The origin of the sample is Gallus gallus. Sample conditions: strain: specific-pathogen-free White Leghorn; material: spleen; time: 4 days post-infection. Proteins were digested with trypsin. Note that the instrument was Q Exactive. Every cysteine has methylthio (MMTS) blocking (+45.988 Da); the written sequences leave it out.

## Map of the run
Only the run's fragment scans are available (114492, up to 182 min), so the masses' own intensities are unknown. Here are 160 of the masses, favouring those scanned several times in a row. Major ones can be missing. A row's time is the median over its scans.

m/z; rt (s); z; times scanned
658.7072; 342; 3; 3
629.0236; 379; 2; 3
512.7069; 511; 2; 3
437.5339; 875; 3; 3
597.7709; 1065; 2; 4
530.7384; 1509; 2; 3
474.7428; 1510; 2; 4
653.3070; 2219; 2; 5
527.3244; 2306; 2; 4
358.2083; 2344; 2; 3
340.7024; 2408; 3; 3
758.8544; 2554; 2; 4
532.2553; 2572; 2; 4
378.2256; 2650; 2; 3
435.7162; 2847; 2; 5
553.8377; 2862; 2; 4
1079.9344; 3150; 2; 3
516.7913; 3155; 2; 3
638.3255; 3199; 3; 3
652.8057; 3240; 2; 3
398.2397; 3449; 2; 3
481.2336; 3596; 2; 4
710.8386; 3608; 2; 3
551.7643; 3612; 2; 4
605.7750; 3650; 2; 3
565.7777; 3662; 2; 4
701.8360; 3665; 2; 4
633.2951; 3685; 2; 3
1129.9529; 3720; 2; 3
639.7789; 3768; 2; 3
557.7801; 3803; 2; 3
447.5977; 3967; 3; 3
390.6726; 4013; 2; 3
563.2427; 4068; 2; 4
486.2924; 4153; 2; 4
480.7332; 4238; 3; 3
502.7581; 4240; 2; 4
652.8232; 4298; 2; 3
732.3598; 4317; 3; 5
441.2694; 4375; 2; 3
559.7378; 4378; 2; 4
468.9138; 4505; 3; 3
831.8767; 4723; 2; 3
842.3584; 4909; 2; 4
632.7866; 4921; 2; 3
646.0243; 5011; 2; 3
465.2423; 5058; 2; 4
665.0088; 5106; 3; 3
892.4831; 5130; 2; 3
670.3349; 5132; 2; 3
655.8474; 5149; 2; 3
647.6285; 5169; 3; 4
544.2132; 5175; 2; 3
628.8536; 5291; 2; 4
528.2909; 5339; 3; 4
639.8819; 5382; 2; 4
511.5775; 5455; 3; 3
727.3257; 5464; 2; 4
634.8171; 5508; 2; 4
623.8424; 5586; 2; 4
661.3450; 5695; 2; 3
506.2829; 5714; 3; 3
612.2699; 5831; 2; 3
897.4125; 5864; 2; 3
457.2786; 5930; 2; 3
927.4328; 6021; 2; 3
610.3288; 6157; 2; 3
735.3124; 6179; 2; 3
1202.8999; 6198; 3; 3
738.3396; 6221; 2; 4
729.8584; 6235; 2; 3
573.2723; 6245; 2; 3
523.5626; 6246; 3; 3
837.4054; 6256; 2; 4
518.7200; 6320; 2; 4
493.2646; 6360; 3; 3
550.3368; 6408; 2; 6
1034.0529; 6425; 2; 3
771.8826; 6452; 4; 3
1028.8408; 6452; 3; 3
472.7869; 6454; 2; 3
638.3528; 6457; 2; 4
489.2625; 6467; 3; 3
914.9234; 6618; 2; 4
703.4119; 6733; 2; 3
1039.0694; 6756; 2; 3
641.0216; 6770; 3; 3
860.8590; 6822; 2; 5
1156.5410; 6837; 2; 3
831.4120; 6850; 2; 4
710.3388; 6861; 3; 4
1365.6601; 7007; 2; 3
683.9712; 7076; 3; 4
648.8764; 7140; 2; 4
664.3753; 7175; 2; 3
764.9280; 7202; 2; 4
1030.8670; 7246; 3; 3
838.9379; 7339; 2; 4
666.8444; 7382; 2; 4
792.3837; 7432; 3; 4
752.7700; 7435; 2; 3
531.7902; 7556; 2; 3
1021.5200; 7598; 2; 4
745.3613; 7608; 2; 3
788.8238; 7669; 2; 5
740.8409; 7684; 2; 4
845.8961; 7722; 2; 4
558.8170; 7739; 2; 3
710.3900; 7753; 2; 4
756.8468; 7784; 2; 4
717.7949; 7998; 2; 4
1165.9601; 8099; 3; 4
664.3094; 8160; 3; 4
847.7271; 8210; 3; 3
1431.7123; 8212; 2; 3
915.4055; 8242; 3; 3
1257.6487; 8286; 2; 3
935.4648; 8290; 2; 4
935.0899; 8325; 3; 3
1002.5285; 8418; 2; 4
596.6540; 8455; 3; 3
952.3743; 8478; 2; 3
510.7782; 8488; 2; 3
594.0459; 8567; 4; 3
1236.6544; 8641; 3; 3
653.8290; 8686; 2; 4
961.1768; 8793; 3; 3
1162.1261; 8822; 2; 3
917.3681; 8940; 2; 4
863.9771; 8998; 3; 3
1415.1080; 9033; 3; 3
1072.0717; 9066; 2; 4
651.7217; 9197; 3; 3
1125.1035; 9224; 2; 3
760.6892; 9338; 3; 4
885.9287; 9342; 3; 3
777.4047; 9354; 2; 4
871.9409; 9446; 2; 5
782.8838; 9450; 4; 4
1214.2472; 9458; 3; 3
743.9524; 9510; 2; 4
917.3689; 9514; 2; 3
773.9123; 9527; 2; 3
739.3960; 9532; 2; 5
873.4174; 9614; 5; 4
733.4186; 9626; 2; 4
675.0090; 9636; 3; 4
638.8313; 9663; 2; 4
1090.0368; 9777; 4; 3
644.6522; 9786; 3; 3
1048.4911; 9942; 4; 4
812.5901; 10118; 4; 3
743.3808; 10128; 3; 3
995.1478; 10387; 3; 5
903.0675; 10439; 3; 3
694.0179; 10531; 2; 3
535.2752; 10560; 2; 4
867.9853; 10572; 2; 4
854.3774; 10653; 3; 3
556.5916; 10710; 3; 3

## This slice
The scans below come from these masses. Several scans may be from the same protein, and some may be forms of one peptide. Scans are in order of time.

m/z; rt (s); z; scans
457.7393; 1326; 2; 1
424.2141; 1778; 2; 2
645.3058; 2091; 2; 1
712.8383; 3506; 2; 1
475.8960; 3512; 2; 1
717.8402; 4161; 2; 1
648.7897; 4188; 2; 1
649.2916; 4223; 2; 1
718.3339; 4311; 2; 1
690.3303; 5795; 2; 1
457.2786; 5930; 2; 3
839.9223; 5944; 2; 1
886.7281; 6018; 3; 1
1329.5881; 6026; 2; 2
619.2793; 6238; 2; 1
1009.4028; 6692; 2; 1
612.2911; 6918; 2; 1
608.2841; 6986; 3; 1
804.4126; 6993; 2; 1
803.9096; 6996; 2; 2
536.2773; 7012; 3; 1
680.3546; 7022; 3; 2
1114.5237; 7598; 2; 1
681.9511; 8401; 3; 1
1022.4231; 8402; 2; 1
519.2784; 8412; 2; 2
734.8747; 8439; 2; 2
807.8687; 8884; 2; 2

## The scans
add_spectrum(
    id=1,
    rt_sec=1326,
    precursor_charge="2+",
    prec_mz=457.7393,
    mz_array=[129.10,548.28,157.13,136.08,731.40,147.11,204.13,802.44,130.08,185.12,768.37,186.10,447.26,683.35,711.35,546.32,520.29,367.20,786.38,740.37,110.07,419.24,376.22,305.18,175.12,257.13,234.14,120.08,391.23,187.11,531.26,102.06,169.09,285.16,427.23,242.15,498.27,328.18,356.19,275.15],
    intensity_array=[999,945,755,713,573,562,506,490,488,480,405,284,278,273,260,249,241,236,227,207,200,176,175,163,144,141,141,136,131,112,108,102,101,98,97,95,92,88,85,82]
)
Identified fragments: 147.11 y1+ +K; 204.13 y2+ +G; 367.20 y3+ +Y; 419.24 b3+ +RYV; 548.28 b4+ +E; 711.35 b5+ +Y; 768.37 b6+ +G; 130.08 y1-NH3+; 531.26 b4-NH3+; 520.29 a4+; 683.35 a5+; 740.37 a6+; 136.08 imm. Y
Suggested sequence: RYVEYGK
Estimated probability: 99%
Alternatives: nothing close

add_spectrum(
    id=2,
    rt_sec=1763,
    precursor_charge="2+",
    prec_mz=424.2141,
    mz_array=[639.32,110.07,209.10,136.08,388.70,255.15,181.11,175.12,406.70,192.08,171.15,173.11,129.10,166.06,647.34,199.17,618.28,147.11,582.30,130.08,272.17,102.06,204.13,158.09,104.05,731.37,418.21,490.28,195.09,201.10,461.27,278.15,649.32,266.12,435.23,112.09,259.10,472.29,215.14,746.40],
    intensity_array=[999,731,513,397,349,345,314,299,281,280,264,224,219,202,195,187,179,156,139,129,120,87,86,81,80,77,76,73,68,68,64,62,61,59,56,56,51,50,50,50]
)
Identified fragments: 175.12 y1+ +R; 272.17 y2+ +P; 435.23 y3+ +Y; 582.30 y4+ +F; 639.32 y5+ +G; 388.70 y6++ +H; 209.10 b2+ +AH; 266.12 b3+ +G; 158.09 y1-NH3+; 255.15 y2-NH3+; 418.21 y3-NH3+; 181.11 a2+; 195.09 int HG; 110.07 imm. H; 112.09 imm. R-NH3
Suggested sequence: AHGFYPR
Estimated probability: 99%
Alternatives: nothing close

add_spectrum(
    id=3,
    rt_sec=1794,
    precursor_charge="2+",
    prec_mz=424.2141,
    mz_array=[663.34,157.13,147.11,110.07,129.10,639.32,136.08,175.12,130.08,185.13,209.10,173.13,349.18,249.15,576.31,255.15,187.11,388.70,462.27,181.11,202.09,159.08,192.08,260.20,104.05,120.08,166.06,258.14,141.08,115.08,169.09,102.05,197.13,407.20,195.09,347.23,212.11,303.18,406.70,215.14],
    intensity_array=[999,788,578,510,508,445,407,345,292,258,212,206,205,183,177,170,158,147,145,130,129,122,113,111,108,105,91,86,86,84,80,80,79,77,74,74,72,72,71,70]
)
Same precursor as scan 2. Recurring here: scan 2's b2+, y1+, y5+ and y6++.
Identified fragments: 175.12 y1+ +R; 639.32 y5+; 388.70 y6++ +H; 209.10 b2+ +AH; 255.15 y2-NH3+; 181.11 a2+; 110.07 imm. H; 120.08 imm. F; 136.08 imm. Y
Suggested sequence: AHGFYPR
Estimated probability: 90%
Alternatives: nothing close

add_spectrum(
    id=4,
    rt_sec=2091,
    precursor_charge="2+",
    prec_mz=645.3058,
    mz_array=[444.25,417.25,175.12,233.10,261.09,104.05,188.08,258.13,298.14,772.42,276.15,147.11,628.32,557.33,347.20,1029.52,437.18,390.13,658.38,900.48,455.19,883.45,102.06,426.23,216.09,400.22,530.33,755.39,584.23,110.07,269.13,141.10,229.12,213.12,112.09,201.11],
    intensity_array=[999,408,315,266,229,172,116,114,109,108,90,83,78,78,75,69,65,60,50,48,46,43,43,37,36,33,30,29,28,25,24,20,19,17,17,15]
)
Identified fragments: 276.15 y2+ +EK; 347.20 y3+ +A; 444.25 y4+ +P; 557.33 y5+ +I; 658.38 y6+ +T; 772.42 y7+ +N; 900.48 y8+ +Q; 1029.52 y9+ +E; 261.09 b2+ +ME; 390.13 b3+ +E; 426.23 y4-H2O+; 755.39 y7-NH3+; 883.45 y8-NH3+; 233.10 a2+; 298.14 int PAE; 102.06 imm. E; 104.05 imm. M
Suggested sequence: MEEQNTIPAEK
Estimated probability: 99%
Alternatives: nothing close

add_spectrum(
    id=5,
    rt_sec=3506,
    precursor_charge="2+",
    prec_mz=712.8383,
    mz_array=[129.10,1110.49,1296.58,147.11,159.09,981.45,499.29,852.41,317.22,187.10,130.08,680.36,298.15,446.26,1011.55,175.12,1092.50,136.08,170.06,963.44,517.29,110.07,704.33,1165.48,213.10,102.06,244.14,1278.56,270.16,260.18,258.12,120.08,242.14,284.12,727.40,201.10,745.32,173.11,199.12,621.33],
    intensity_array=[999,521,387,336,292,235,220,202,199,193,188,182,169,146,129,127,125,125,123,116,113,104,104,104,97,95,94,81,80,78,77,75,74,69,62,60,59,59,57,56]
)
Identified fragments: 147.11 y1+ +K; 317.22 y3+ +GL; 446.26 y4+ +E; 517.29 y5+ +A; 680.36 y6+ +Y; 852.41 y8+ +GD; 981.45 y9+ +E; 1110.49 y10+ +E; 1296.58 y11+ +W; 745.32 b6+; 1165.48 b10+; 1278.56 b11+ +L; 129.10 y1-H2O+; 499.29 y5-H2O+; 963.44 y9-H2O+; 298.15 b2-NH3+; 704.33 prec-NH3++; 136.08 imm. Y; 159.09 imm. W
Suggested sequence: KWEEGDYAEGLK
Estimated probability: 99%
Alternatives: nothing close

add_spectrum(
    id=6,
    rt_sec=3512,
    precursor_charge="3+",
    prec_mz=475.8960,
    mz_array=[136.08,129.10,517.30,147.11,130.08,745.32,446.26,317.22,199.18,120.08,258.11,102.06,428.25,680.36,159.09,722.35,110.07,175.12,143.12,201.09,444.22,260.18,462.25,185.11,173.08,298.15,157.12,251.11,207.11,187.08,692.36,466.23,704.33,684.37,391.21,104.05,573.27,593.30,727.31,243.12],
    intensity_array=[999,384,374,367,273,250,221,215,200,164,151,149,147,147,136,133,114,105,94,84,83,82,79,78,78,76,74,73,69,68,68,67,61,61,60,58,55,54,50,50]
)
Identified fragments: 317.22 y3+ +GLK; 446.26 y4+ +E; 517.30 y5+ +A; 680.36 y6+ +Y; 444.22 b3+ +KWE; 573.27 b4+ +E; 745.32 b6+ +GD; 428.25 y4-H2O+; 727.31 b6-H2O+; 102.06 imm. E; 136.08 imm. Y; 159.09 imm. W
Suggested sequence: KWEEGDYAEGLK with an M+1 precursor
Estimated probability: 99%
Alternatives: nothing close

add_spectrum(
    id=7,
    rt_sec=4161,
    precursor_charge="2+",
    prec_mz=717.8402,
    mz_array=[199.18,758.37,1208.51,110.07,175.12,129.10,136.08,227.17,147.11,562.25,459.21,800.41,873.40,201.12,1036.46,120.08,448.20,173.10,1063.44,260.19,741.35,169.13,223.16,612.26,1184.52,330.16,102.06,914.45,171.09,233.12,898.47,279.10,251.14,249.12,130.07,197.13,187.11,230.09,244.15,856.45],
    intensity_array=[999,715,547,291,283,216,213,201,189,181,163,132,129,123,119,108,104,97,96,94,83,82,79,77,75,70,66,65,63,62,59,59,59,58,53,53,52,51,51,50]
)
Identified fragments: 147.11 y1+ +K; 448.20 y4+ +GED; 562.25 y5+ +N; 758.37 y7+ +PV; 873.40 y8+ +D; 1036.46 y9+ +Y; 1208.51 y11+ +GD; 199.18 a2+; 197.13 int PV; 612.26 int PVNGED; 102.06 imm. E; 136.08 imm. Y
Suggested sequence: LIGDYDPVNGEDK
Estimated probability: 99%
Alternatives: nothing close

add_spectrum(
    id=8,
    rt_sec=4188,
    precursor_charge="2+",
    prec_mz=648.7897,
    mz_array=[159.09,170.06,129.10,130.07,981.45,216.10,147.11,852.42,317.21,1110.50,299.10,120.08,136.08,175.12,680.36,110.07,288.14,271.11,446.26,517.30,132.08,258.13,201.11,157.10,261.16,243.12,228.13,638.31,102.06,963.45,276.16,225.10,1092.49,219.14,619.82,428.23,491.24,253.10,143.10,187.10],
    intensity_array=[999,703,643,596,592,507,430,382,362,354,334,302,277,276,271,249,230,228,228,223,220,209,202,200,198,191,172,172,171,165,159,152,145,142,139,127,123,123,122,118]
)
Compared with scan 5, the neutral mass is about 128.10 Da lighter. Recurring here: scan 5's y1+, y3+, y4+, y5+, y6+, y8+, y9+ and y10+.
Identified fragments: 147.11 y1+ +K; 317.21 y3+ +GL; 446.26 y4+ +E; 517.30 y5+ +A; 680.36 y6+ +Y; 852.42 y8+ +GD; 981.45 y9+ +E; 491.24 y9++; 1110.50 y10+ +E; 963.45 y9-H2O+; 1092.49 y10-H2O+; 136.08 imm. Y; 159.09 imm. W
Suggested sequence: WEEGDYAEGLK
Estimated probability: 99%
Alternatives: nothing close

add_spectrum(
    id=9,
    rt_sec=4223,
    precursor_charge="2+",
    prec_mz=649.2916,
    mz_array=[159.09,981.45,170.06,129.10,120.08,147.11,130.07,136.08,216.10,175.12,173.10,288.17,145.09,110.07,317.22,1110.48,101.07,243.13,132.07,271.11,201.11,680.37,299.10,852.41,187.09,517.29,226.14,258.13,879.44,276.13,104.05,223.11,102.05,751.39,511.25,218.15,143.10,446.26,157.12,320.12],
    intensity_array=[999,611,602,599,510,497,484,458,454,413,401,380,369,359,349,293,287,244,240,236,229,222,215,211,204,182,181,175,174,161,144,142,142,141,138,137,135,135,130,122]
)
Identified fragments: 147.11 y1+ +K; 317.22 y3+ +GL; 446.26 y4+ +E; 517.29 y5+ +A; 680.37 y6+ +Y; 852.41 y8+ +GD; 981.45 y9+ +E; 1110.48 y10+ +E; 136.08 imm. Y; 159.09 imm. W
Suggested sequence: WEEGDYAEGLK with an M+1 precursor
Estimated probability: 99%
Alternatives: nothing close

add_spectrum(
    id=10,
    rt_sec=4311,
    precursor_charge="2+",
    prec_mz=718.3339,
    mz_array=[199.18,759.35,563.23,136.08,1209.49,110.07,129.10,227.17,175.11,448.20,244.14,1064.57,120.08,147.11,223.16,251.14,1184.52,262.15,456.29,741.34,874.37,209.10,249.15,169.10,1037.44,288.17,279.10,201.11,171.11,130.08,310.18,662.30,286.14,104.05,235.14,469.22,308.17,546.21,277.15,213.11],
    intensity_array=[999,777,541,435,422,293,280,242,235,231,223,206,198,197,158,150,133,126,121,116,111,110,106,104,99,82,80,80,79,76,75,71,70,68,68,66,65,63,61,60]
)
Against scan 7, this peptide measures about 0.99 Da heavier. Shared peaks include that scan's y1+ and y4+. Moved by the same mass: that scan's y5+ to 563.23, y7+ to 759.35, y8+ to 874.37, y9+ to 1037.44, y11+ to 1209.49.
Identified fragments: 147.11 y1+ +K; 448.20 y4+ +GED; 563.23 y5+ +N(+0.98); 662.30 y6+ +V; 759.35 y7+ +P; 874.37 y8+ +D; 1037.44 y9+ +Y; 1209.49 y11+ +GD; 227.17 b2+ +LI; 129.10 y1-H2O+; 546.21 y5-NH3+; 741.34 y7-H2O+; 199.18 a2+; 171.11 int IG; 279.10 int DY; 286.14 int IGD; 136.08 imm. Y
Suggested sequence: LIGDYDPVN(+0.98)GEDK
Estimated probability: 98%
Alternatives: nothing close

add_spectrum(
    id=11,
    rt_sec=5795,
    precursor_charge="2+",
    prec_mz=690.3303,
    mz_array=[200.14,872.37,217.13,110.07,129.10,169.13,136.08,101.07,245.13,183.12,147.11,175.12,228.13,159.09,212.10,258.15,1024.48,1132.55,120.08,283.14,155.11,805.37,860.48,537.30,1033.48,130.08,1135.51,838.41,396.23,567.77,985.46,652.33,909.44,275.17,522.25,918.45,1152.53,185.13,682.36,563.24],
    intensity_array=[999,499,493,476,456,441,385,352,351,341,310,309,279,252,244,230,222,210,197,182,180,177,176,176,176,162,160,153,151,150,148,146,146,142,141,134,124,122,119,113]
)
Identified fragments: 147.11 y1+ +K; 275.17 y2+ +Q; 537.30 y4+ +YV; 652.33 y5+ +D; 838.41 y6+ +W; 909.44 y7+ +A; 1024.48 y8+ +D; 1152.53 y9+ +Q; 228.13 b2+ +NL; 258.15 y2-NH3+; 1135.51 y9-NH3+; 567.77 y9-H2O++; 200.14 a2+; 136.08 imm. Y; 159.09 imm. W
Suggested sequence: NLQDAWDYVQK
Estimated probability: 99%
Alternatives: nothing close

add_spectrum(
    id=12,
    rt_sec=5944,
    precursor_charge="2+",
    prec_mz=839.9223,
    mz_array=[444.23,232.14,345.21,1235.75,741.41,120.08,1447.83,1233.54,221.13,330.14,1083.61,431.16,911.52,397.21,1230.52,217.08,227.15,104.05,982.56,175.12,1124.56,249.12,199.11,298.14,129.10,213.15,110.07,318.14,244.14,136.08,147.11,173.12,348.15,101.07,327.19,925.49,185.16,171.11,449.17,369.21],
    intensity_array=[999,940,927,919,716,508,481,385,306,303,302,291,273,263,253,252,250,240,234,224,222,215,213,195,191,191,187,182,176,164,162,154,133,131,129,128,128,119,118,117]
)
Identified fragments: 345.21 y3+ +PTK; 741.41 y7+; 911.52 y9+ +AV; 982.56 y10+ +A; 1083.61 y11+ +T; 217.08 b2+ +DT; 449.17 b4+ +MT; 431.16 b4-H2O+; 369.21 int AVPT; 397.21 int AVPE; 104.05 imm. M; 120.08 imm. F
Suggested sequence: DTMTFTAAVPEAVPTK
Estimated probability: 99%
Alternatives: nothing close

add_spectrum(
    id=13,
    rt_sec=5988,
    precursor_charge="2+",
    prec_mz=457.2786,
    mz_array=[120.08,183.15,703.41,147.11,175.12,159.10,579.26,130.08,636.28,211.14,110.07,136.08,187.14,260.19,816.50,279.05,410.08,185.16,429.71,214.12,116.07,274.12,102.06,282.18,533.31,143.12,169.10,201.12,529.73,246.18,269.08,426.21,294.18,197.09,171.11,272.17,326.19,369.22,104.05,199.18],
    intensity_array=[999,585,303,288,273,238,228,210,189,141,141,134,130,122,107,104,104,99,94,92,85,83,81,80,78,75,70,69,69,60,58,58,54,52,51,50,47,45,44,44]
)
Identified fragments: 147.11 y1+ +K; 260.19 y2+ +L; 533.31 y4+ +SW; 703.41 y6+ +AV; 816.50 y7+ +I; 211.14 b2+ +PI; 282.18 b3+ +A; 183.15 a2+
Suggested sequence: PIAVSWLK
Estimated probability: 99%
Alternatives: nothing close

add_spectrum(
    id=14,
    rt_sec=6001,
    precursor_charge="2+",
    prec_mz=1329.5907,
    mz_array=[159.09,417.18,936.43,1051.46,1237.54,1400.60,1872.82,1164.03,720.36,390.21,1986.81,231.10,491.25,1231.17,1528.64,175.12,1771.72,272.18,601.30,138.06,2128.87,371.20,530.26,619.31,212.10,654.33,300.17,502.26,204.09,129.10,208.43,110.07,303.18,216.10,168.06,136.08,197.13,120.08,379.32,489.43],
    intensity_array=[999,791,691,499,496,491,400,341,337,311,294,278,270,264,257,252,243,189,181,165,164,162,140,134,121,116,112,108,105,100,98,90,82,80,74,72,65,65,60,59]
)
Identified fragments: 175.12 y1+ +R; 303.18 y2+ +Q; 390.21 y3+ +S; 491.25 y4+ +T; 619.31 y5+ +Q; 720.36 y6+ +T; 936.43 y8+ +SE; 1051.46 y9+ +D; 1237.54 y10+ +W; 1400.60 y11+ +Y; 1528.64 y12+ +Q; 1771.72 y14+ +DQ; 1872.82 y15+ +T; 1986.81 y16+ +N; 231.10 b2+ +TE; 417.18 b3+ +W; 530.26 b4+ +I; 601.30 b5+ +A; 654.33 b6-H2O+; 502.26 a4+; 216.10 int NT; 272.18 int WI-CO; 300.17 int WI; 136.08 imm. Y; 159.09 imm. W
Suggested sequence: TEWIAANTDQQYWDSETQTSQR
Estimated probability: 99%
Alternatives: nothing close

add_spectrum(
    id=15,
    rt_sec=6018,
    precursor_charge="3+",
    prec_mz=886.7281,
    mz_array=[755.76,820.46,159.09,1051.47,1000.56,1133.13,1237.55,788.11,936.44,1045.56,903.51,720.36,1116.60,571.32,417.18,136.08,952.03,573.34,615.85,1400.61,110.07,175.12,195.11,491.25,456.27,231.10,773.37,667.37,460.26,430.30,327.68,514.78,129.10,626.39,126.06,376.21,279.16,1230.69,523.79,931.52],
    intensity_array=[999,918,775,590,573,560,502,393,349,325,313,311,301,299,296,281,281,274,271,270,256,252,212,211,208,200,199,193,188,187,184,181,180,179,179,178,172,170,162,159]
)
The same neutral mass as scan 14, in a different charge state and at about the same time. Shared peaks include that scan's b3+, y1+, y4+, y6+, y8+, y9+, y10+ and y11+.
Identified fragments: 175.12 y1+ +R; 491.25 y4+ +TSQ; 720.36 y6+ +TQ; 936.44 y8+ +SE; 1051.47 y9+ +D; 1237.55 y10+ +W; 1400.61 y11+ +Y; 231.10 b2+ +TE; 417.18 b3+ +W; 136.08 imm. Y; 159.09 imm. W
Suggested sequence: TEWIAANTDQQYWDSETQTSQR
Estimated probability: 90%
Alternatives: nothing close

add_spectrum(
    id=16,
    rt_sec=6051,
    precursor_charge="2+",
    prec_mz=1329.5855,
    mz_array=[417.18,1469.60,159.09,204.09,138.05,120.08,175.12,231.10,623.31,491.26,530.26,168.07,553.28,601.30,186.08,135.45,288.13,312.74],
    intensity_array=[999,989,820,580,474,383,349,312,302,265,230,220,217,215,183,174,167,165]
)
Same neutral mass as scan 15, in a different charge state. The peaks in common include scan 15's b2+, b3+, y1+ and y4+.
Identified fragments: 175.12 y1+ +R; 491.26 y4+ +TSQ; 231.10 b2+ +TE; 417.18 b3+ +W; 530.26 b4+ +I; 601.30 b5+ +A; 159.09 imm. W
Suggested sequence: TEWIAANTDQQYWDSETQTSQR
Estimated probability: 90%
Alternatives: nothing close

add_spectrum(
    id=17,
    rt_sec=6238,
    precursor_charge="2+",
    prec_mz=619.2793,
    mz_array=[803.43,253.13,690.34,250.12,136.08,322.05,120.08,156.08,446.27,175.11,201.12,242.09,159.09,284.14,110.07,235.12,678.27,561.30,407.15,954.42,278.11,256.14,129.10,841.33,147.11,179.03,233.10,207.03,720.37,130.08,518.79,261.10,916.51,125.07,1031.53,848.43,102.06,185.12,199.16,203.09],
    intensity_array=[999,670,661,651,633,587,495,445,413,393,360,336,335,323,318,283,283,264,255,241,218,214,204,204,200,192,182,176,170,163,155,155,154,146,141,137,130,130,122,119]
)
Identified fragments: 446.27 y4+; 561.30 y5+ +D; 690.34 y6+ +E; 803.43 y7+ +L; 916.51 y8+ +I; 1031.53 y9+ +D; 207.03 b2+ +GC; 322.05 b3+ +D; 179.03 a2+; 102.06 imm. E
Suggested sequence: GCDILEDGTIR
Estimated probability: 99%
Alternatives: nothing close

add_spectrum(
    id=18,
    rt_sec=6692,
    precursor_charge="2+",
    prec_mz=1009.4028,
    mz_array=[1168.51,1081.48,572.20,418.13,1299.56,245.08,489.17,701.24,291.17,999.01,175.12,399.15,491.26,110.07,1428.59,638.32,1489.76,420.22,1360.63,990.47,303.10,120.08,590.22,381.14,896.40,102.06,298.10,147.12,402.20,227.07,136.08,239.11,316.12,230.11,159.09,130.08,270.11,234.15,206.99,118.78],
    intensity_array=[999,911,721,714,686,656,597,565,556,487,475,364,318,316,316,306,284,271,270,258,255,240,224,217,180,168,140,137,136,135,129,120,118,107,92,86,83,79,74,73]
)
Identified fragments: 234.15 y2+ +SK; 291.17 y3+ +G; 491.26 y5+ +AE; 638.32 y6+ +F; 896.40 y8+ +EE; 1081.48 y11+ +GGA; 1168.51 y12+ +S; 1299.56 y13+ +M; 1428.59 y14+ +E; 303.10 b2+ +(+42.01)-ME; 418.13 b3+ +D; 489.17 b4+ +A; 590.22 b5+ +T; 130.08 y1-NH3+; 402.20 y4-H2O+; 572.20 b5-H2O+; 701.24 b6-H2O+; 227.07 int ED-H2O; 245.08 int ED; 298.10 int EDA-H2O; 316.12 int EDA; 102.06 imm. E; 120.08 imm. F
Suggested sequence: (+42.01)-MEDATEMSGGAEEFAEGSK
Estimated probability: 99%
Alternatives: nothing close

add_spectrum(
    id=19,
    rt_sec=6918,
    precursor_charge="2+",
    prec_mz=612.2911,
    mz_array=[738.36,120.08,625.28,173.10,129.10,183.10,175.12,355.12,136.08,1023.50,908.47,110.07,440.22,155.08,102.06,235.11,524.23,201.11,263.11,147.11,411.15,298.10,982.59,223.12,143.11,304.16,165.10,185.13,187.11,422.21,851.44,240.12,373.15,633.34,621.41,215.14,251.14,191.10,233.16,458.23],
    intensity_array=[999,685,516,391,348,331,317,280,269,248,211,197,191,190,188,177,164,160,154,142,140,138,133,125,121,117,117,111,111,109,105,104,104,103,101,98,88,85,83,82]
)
Identified fragments: 175.12 y1+ +R; 411.15 y3+ +SC; 524.23 y4+ +L; 625.28 y5+ +T; 738.36 y6+ +L; 851.44 y7+ +I; 908.47 y8+ +G; 1023.50 y9+ +D; 298.10 b3-H2O+; 102.06 a1+; 215.14 int LT
Suggested sequence: EADGILTLSCR
Estimated probability: 99%
Alternatives: nothing close

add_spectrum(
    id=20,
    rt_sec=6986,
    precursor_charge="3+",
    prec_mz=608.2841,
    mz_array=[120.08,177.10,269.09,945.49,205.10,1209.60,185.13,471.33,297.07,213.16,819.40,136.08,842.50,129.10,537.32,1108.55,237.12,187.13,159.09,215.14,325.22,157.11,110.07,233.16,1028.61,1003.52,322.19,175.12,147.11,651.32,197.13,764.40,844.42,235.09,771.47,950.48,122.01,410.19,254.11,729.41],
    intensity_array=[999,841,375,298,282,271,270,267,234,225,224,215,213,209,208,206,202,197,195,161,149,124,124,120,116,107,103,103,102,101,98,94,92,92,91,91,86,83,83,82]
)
Identified fragments: 147.11 y1+ +K; 471.33 y4+ +PVK; 729.41 y6+ +EE; 945.49 y8+ +TD; 1108.55 y9+ +Y; 1209.60 y10+ +T; 205.10 b2+ +GF; 177.10 a2+; 197.13 int PV; 215.14 int IT; 297.07 int FC; 120.08 imm. F; 136.08 imm. Y
Suggested sequence: GFCFITYTDEEPVKK
Estimated probability: 99%
Alternatives: nothing close

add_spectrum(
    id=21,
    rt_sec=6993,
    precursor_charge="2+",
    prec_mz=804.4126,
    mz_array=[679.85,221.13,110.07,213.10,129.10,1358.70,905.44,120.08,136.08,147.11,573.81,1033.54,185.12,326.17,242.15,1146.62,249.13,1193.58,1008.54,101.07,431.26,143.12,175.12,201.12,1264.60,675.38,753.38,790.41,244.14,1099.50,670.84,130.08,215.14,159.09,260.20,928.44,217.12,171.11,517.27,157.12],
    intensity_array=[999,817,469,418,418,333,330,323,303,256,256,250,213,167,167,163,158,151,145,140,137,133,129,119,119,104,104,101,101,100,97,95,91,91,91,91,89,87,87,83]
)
Identified fragments: 147.11 y1+ +K; 260.20 y2+ +L; 431.26 y4+ +GN; 675.38 y6+ +ML; 790.41 y7+ +D; 905.44 y8+ +D; 1033.54 y9+ +K; 517.27 y9++; 1146.62 y10+ +L; 573.81 y10++; 1358.70 y12+ +PD; 679.85 y12++; 753.38 y13++ +F; 670.84 y12-H2O++; 221.13 a2+; 143.12 int LG-CO; 171.11 int LG; 326.17 int PDL; 120.08 imm. F
Suggested sequence: TFPDLKDDMLGNLK with an M+1 precursor
Estimated probability: 99%
Alternatives: nothing close

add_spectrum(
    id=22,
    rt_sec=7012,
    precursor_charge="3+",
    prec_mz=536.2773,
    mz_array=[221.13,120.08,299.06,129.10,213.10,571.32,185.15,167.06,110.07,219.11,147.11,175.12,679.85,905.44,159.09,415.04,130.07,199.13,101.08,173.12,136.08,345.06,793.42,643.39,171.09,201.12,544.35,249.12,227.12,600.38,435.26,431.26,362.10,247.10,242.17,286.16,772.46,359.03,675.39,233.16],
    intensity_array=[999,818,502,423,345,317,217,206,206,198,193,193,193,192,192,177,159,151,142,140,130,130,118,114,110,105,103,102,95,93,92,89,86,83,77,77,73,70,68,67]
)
Identified fragments: 147.11 y1+ +K; 431.26 y4+ +GNL; 544.35 y5+ +L; 675.39 y6+ +M; 905.44 y8+ +DD; 679.85 y12++; 249.12 b2+ +TF; 129.10 y1-H2O+; 221.13 a2+; 362.10 int DDM; 120.08 imm. F
Suggested sequence: TFPDLKDDMLGNLK
Estimated probability: 90%
Alternatives: nothing close

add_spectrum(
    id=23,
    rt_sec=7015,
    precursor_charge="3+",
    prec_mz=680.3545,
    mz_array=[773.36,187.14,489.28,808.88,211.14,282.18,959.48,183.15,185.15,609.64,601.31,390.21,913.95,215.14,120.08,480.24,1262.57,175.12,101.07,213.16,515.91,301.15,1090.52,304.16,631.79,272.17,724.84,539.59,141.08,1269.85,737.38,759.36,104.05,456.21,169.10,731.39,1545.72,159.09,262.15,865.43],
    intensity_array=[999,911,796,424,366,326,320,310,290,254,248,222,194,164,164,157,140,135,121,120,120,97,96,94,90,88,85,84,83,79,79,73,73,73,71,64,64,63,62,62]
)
Identified fragments: 175.12 y1+ +R; 731.39 y6+; 959.48 y8+ +PM; 480.24 y8++; 1090.52 y9+ +M; 1262.57 y11+ +GD; 631.79 y11++; 724.84 y13++ +SV; 1545.72 y14+ +P; 773.36 y14++; 808.88 y15++ +A; 865.43 y16++ +L; 913.95 y17++ +P; 609.64 y17+++; 282.18 int PLA; 456.21 int PSVGD; 104.05 imm. M
Suggested sequence: VLPLAPSVGDMPMEAMKPR
Estimated probability: 99%
Alternatives: nothing close

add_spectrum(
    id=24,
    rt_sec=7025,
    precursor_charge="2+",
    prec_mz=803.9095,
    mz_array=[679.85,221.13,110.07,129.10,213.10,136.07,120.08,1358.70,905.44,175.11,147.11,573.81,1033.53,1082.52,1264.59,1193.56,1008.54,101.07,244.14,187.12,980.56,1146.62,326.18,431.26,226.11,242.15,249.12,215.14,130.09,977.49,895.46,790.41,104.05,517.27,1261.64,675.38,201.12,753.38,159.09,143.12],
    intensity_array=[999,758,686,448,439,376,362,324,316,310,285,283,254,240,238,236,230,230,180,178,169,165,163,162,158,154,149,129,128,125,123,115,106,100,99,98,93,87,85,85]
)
The same neutral mass as scan 22, at another charge and at about the same time. Recurring here: scan 22's b2+, y1+, y4+, y6+, y8+ and y12++.
Identified fragments: 147.11 y1+ +K; 431.26 y4+ +GNL; 675.38 y6+ +ML; 790.41 y7+ +D; 905.44 y8+ +D; 1033.53 y9+ +K; 517.27 y9++; 1146.62 y10+ +L; 573.81 y10++; 1261.64 y11+ +D; 1358.70 y12+ +P; 679.85 y12++; 753.38 y13++ +F; 249.12 b2+ +TF; 130.09 y1-NH3+; 221.13 a2+; 104.05 imm. M; 120.08 imm. F
Suggested sequence: TFPDLKDDMLGNLK
Estimated probability: 99%
Alternatives: nothing close

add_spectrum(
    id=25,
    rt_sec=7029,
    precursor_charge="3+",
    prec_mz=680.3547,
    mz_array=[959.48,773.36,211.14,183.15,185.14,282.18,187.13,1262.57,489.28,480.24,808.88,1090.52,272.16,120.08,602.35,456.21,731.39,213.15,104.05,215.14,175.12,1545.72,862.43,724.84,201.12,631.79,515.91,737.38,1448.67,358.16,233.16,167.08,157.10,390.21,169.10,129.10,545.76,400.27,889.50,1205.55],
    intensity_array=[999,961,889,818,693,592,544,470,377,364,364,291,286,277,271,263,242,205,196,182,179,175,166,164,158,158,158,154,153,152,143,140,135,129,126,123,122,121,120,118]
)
The same precursor as scan 23 and at about the same time. The peaks in common include scan 23's y8++, y9+, y11+, y11++, y13++, y14+, y14++ and y15++.
Identified fragments: 175.12 y1+ +R; 400.27 y3+ +KP; 731.39 y6+ +EAM; 862.43 y7+ +M; 959.48 y8+ +P; 480.24 y8++; 1090.52 y9+ +M; 545.76 y9++; 1205.55 y10+ +D; 1262.57 y11+ +G; 631.79 y11++; 1448.67 y13+ +SV; 724.84 y13++; 1545.72 y14+ +P; 773.36 y14++; 808.88 y15++ +A; 211.14 int LP; 282.18 int PLA; 456.21 int PSVGD; 104.05 imm. M
Suggested sequence: VLPLAPSVGDMPMEAMKPR
Estimated probability: 99%
Alternatives: nothing close

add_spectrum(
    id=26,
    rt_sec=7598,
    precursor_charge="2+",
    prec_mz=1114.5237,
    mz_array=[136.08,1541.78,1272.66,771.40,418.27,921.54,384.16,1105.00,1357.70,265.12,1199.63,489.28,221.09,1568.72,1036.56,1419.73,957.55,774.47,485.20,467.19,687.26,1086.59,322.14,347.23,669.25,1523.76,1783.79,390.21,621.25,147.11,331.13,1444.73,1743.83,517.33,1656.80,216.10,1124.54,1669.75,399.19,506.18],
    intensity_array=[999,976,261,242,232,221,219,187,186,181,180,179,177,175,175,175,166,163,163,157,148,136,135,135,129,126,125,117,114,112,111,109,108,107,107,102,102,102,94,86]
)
Identified fragments: 147.11 y1+ +K; 347.23 y3+ +TV; 418.27 y4+ +A; 517.33 y5+ +V; 774.47 y8+ +GSL; 921.54 y9+ +F; 1036.56 y10+ +D; 1199.63 y11+ +Y; 1357.70 y13+ +GT; 1444.73 y14+ +S; 1541.78 y15+ +P; 771.40 y15++; 1656.80 y16+ +D; 1743.83 y17+ +S; 221.09 b2+ +YG; 384.16 b3+ +Y; 485.20 b4+ +T; 687.26 b6+ +SD; 1523.76 y15-H2O+; 669.25 b6-H2O+; 265.12 int YT; 322.14 int GYT; 621.25 int PSGTYD; 136.08 imm. Y
Suggested sequence: YGYTSDPSGTYDFGSLVATVK
Estimated probability: 99%
Alternatives: nothing close
Likely co-fragmented peptide: QSDINTCFGEEGANLIVQSR (2+), giving 216.10 b2+; 331.13 b3+; 489.28 y4+; 957.55 y9+; 1086.59 y10+; 1272.66 y12+; 1419.73 y13+; 1568.72 y14+

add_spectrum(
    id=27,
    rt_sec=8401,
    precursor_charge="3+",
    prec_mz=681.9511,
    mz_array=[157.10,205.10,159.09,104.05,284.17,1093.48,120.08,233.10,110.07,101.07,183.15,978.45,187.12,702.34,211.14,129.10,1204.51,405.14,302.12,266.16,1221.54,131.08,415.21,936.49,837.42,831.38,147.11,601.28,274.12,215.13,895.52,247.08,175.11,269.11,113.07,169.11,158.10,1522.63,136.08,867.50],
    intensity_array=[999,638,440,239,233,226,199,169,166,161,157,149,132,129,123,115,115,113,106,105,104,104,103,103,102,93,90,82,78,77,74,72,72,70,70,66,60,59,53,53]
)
Identified fragments: 147.11 y1+ +K; 415.21 y3+ +MH; 601.28 y4+ +W; 702.34 y5+ +T; 831.38 y6+ +E; 978.45 y7+ +F; 1093.48 y8+ +D; 1221.54 y9+ +Q; 1522.63 y11+ +DW; 1204.51 y9-NH3+; 302.12 b3-H2O+; 205.10 a2+; 405.14 int SAMD; 104.05 imm. M; 110.07 imm. H; 120.08 imm. F
Suggested sequence: TMSAMDWQDFETWMHK
Estimated probability: 99%
Alternatives: nothing close

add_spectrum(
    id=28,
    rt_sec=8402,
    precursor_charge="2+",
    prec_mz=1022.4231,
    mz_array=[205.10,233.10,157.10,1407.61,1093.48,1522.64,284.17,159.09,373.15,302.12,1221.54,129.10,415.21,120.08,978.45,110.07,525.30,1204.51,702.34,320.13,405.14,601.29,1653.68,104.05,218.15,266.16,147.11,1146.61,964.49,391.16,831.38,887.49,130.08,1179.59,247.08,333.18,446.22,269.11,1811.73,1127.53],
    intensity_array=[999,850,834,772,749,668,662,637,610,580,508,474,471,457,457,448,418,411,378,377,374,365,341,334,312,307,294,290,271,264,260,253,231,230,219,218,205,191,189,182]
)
Same neutral mass as scan 27, in a different charge state and at about the same time. Recurring here: that scan's y3+, y4+, y5+, y6+, y7+, y8+, y9+ and y11+.
Identified fragments: 147.11 y1+ +K; 284.17 y2+ +H; 415.21 y3+ +M; 601.29 y4+ +W; 702.34 y5+ +T; 831.38 y6+ +E; 978.45 y7+ +F; 1093.48 y8+ +D; 1221.54 y9+ +Q; 1407.61 y10+ +W; 1522.64 y11+ +D; 1653.68 y12+ +M; 1811.73 y14+ +SA; 233.10 b2+ +TM; 320.13 b3+ +S; 391.16 b4+ +A; 129.10 y1-H2O+; 266.16 y2-H2O+; 1204.51 y9-NH3+; 302.12 b3-H2O+; 373.15 b4-H2O+; 205.10 a2+; 269.11 int MH; 405.14 int SAMD; 104.05 imm. M; 110.07 imm. H; 120.08 imm. F
Suggested sequence: TMSAMDWQDFETWMHK
Estimated probability: 99%
Alternatives: nothing close

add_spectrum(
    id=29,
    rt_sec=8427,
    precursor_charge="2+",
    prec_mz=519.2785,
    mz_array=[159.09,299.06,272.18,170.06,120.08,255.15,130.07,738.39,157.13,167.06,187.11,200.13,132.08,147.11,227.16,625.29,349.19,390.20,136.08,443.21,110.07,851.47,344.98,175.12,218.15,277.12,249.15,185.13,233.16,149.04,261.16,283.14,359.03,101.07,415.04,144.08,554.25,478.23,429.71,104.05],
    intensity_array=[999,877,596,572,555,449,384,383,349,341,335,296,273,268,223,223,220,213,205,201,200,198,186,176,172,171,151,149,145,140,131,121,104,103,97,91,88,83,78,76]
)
Identified fragments: 147.11 y1+ +K; 218.15 y2+ +A; 349.19 y3+ +M; 478.23 y4+ +E; 738.39 y6+ +LF; 851.47 y7+ +L; 272.18 a2+; 390.20 int LFE; 104.05 imm. M; 120.08 imm. F; 159.09 imm. W
Suggested sequence: WLLFEMAK
Estimated probability: 99%
Alternatives: nothing close

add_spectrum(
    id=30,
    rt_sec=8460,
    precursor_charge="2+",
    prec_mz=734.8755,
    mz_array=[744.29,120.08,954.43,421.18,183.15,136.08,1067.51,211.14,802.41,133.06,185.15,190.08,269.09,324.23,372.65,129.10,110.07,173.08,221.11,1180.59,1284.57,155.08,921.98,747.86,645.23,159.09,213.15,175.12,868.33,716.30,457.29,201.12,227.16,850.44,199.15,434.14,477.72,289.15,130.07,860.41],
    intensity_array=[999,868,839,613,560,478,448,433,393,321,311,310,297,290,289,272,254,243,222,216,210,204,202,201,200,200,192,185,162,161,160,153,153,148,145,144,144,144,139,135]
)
Identified fragments: no ion series assigned
Suggested sequence: not identified

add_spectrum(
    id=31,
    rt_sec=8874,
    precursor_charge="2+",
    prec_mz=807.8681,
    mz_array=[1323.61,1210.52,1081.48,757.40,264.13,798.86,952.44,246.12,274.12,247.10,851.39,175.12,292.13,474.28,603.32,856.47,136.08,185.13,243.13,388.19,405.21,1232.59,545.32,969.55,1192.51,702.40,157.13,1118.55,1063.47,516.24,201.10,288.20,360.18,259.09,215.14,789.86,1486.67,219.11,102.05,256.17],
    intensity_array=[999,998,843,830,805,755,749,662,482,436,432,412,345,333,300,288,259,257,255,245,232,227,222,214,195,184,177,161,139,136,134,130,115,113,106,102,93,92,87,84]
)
Identified fragments: 175.12 y1+ +R; 288.20 y2+ +L; 474.28 y3+ +W; 702.40 y5+ +VE; 851.39 y6+ +C; 952.44 y7+ +T; 1081.48 y8+ +E; 1210.52 y9+ +E; 1323.61 y10+ +L; 1486.67 y11+ +Y; 292.13 b2+ +QY; 405.21 b3+ +L; 1063.47 y8-H2O+; 1192.51 y9-H2O+; 274.12 b2-H2O+; 388.19 b3-NH3+; 516.24 b4-H2O+; 264.13 a2+; 798.86 prec-H2O++; 215.14 int LE-CO; 243.13 int LE; 259.09 int EE; 102.05 imm. E; 136.08 imm. Y
Suggested sequence: QYLEETCVEWLR
Estimated probability: 99%
Alternatives: nothing close

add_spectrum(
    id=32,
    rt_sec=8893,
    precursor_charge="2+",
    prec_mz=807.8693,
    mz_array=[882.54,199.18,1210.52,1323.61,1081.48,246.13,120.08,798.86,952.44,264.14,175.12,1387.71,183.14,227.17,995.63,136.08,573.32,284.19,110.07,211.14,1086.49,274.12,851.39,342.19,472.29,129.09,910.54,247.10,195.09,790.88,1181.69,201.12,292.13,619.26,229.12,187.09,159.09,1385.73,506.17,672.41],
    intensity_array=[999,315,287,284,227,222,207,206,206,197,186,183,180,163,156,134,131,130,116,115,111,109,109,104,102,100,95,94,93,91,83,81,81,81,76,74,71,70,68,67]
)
Same precursor as scan 31 and at about the same time. Shared peaks include that scan's b2+, y1+, y6+, y7+, y8+, y9+ and y10+.
Identified fragments: 175.12 y1+ +R; 851.39 y6+; 952.44 y7+ +T; 1081.48 y8+ +E; 1210.52 y9+ +E; 1323.61 y10+ +L; 292.13 b2+ +QY; 274.12 b2-H2O+; 264.14 a2+; 798.86 prec-H2O++; 136.08 imm. Y
Suggested sequence: QYLEETCVEWLR
Estimated probability: 99%
Alternatives: nothing close

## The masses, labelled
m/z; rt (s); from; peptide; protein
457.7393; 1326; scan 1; RYVEYGK; MHC class I antigen (F1CN11)
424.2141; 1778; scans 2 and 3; AHGFYPR; MHC class I antigen (F1CN11)
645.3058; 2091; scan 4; MEEQNTIPAEK; CD74
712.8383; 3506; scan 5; KWEEGDYAEGLK; MHC class I antigen (F1CN11)
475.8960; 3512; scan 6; KWEEGDYAEGLK with an M+1 precursor; MHC class I antigen (F1CN11)
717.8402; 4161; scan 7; LIGDYDPVNGEDK; Tetraspanin (Q5ZKY7)
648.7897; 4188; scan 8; WEEGDYAEGLK; MHC class I antigen (F1CN11)
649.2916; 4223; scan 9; WEEGDYAEGLK with an M+1 precursor; MHC class I antigen (F1CN11)
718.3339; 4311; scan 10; LIGDYDPVN(+0.98)GEDK; Tetraspanin (Q5ZKY7)
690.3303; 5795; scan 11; NLQDAWDYVQK; Tetraspanin (Q5ZKY7)
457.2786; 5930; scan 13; PIAVSWLK; MHC class I antigen (F1CN11)
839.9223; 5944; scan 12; DTMTFTAAVPEAVPTK; a variant or close relative of MHC class I antigen (F1CN11)
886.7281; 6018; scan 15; TEWIAANTDQQYWDSETQTSQR; MHC class I antigen (F1CN11)
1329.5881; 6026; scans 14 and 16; TEWIAANTDQQYWDSETQTSQR; MHC class I antigen (F1CN11)
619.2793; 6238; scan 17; GCDILEDGTIR; MHC class I antigen (F1CN11)
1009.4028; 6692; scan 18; (+42.01)-MEDATEMSGGAEEFAEGSK; HNRNPDL
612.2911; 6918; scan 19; EADGILTLSCR; MHC class I antigen (F1CN11)
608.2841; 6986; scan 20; GFCFITYTDEEPVKK; HNRNPDL
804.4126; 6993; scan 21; TFPDLKDDMLGNLK with an M+1 precursor; CD74
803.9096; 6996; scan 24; TFPDLKDDMLGNLK; CD74
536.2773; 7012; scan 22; TFPDLKDDMLGNLK; CD74
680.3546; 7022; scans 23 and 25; VLPLAPSVGDMPMEAMKPR; CD74
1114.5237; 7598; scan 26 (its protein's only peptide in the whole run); YGYTSDPSGTYDFGSLVATVK; AARS1 (rests on one peptide)
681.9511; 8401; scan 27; TMSAMDWQDFETWMHK; CD74
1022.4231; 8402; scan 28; TMSAMDWQDFETWMHK; CD74
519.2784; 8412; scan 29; WLLFEMAK; CD74
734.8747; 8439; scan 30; unknown; -
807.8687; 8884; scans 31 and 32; QYLEETCVEWLR; MHC class I antigen (F1CN11)

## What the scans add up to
- Scans 1, 2, 3, 5, 6, 8, 9, 12, 13, 14, 15, 16, 17, 19, 31 and 32: 10 peptides of MHC class I antigen (F1CN11) or of its close relatives.
- Scans 4, 21, 22, 23, 24, 25, 27, 28 and 29: 5 peptides of CD74 molecule (CD74, A0A8V0YMJ9). These scans cover residues 205-223, 243-256, 261-284 and 288-298 of its 363 residues.
- Scans 7, 10 and 11: 2 peptides of Tetraspanin (RCJMB04_8k16, Q5ZKY7). These scans cover residues 124-147 of its 265 residues.
- Scans 18 and 20: 2 peptides of Heterogeneous nuclear ribonucleoprotein D-like (HNRNPDL, Q5ZI72). These scans cover residues 1-19 and 157-171 of its 301 residues.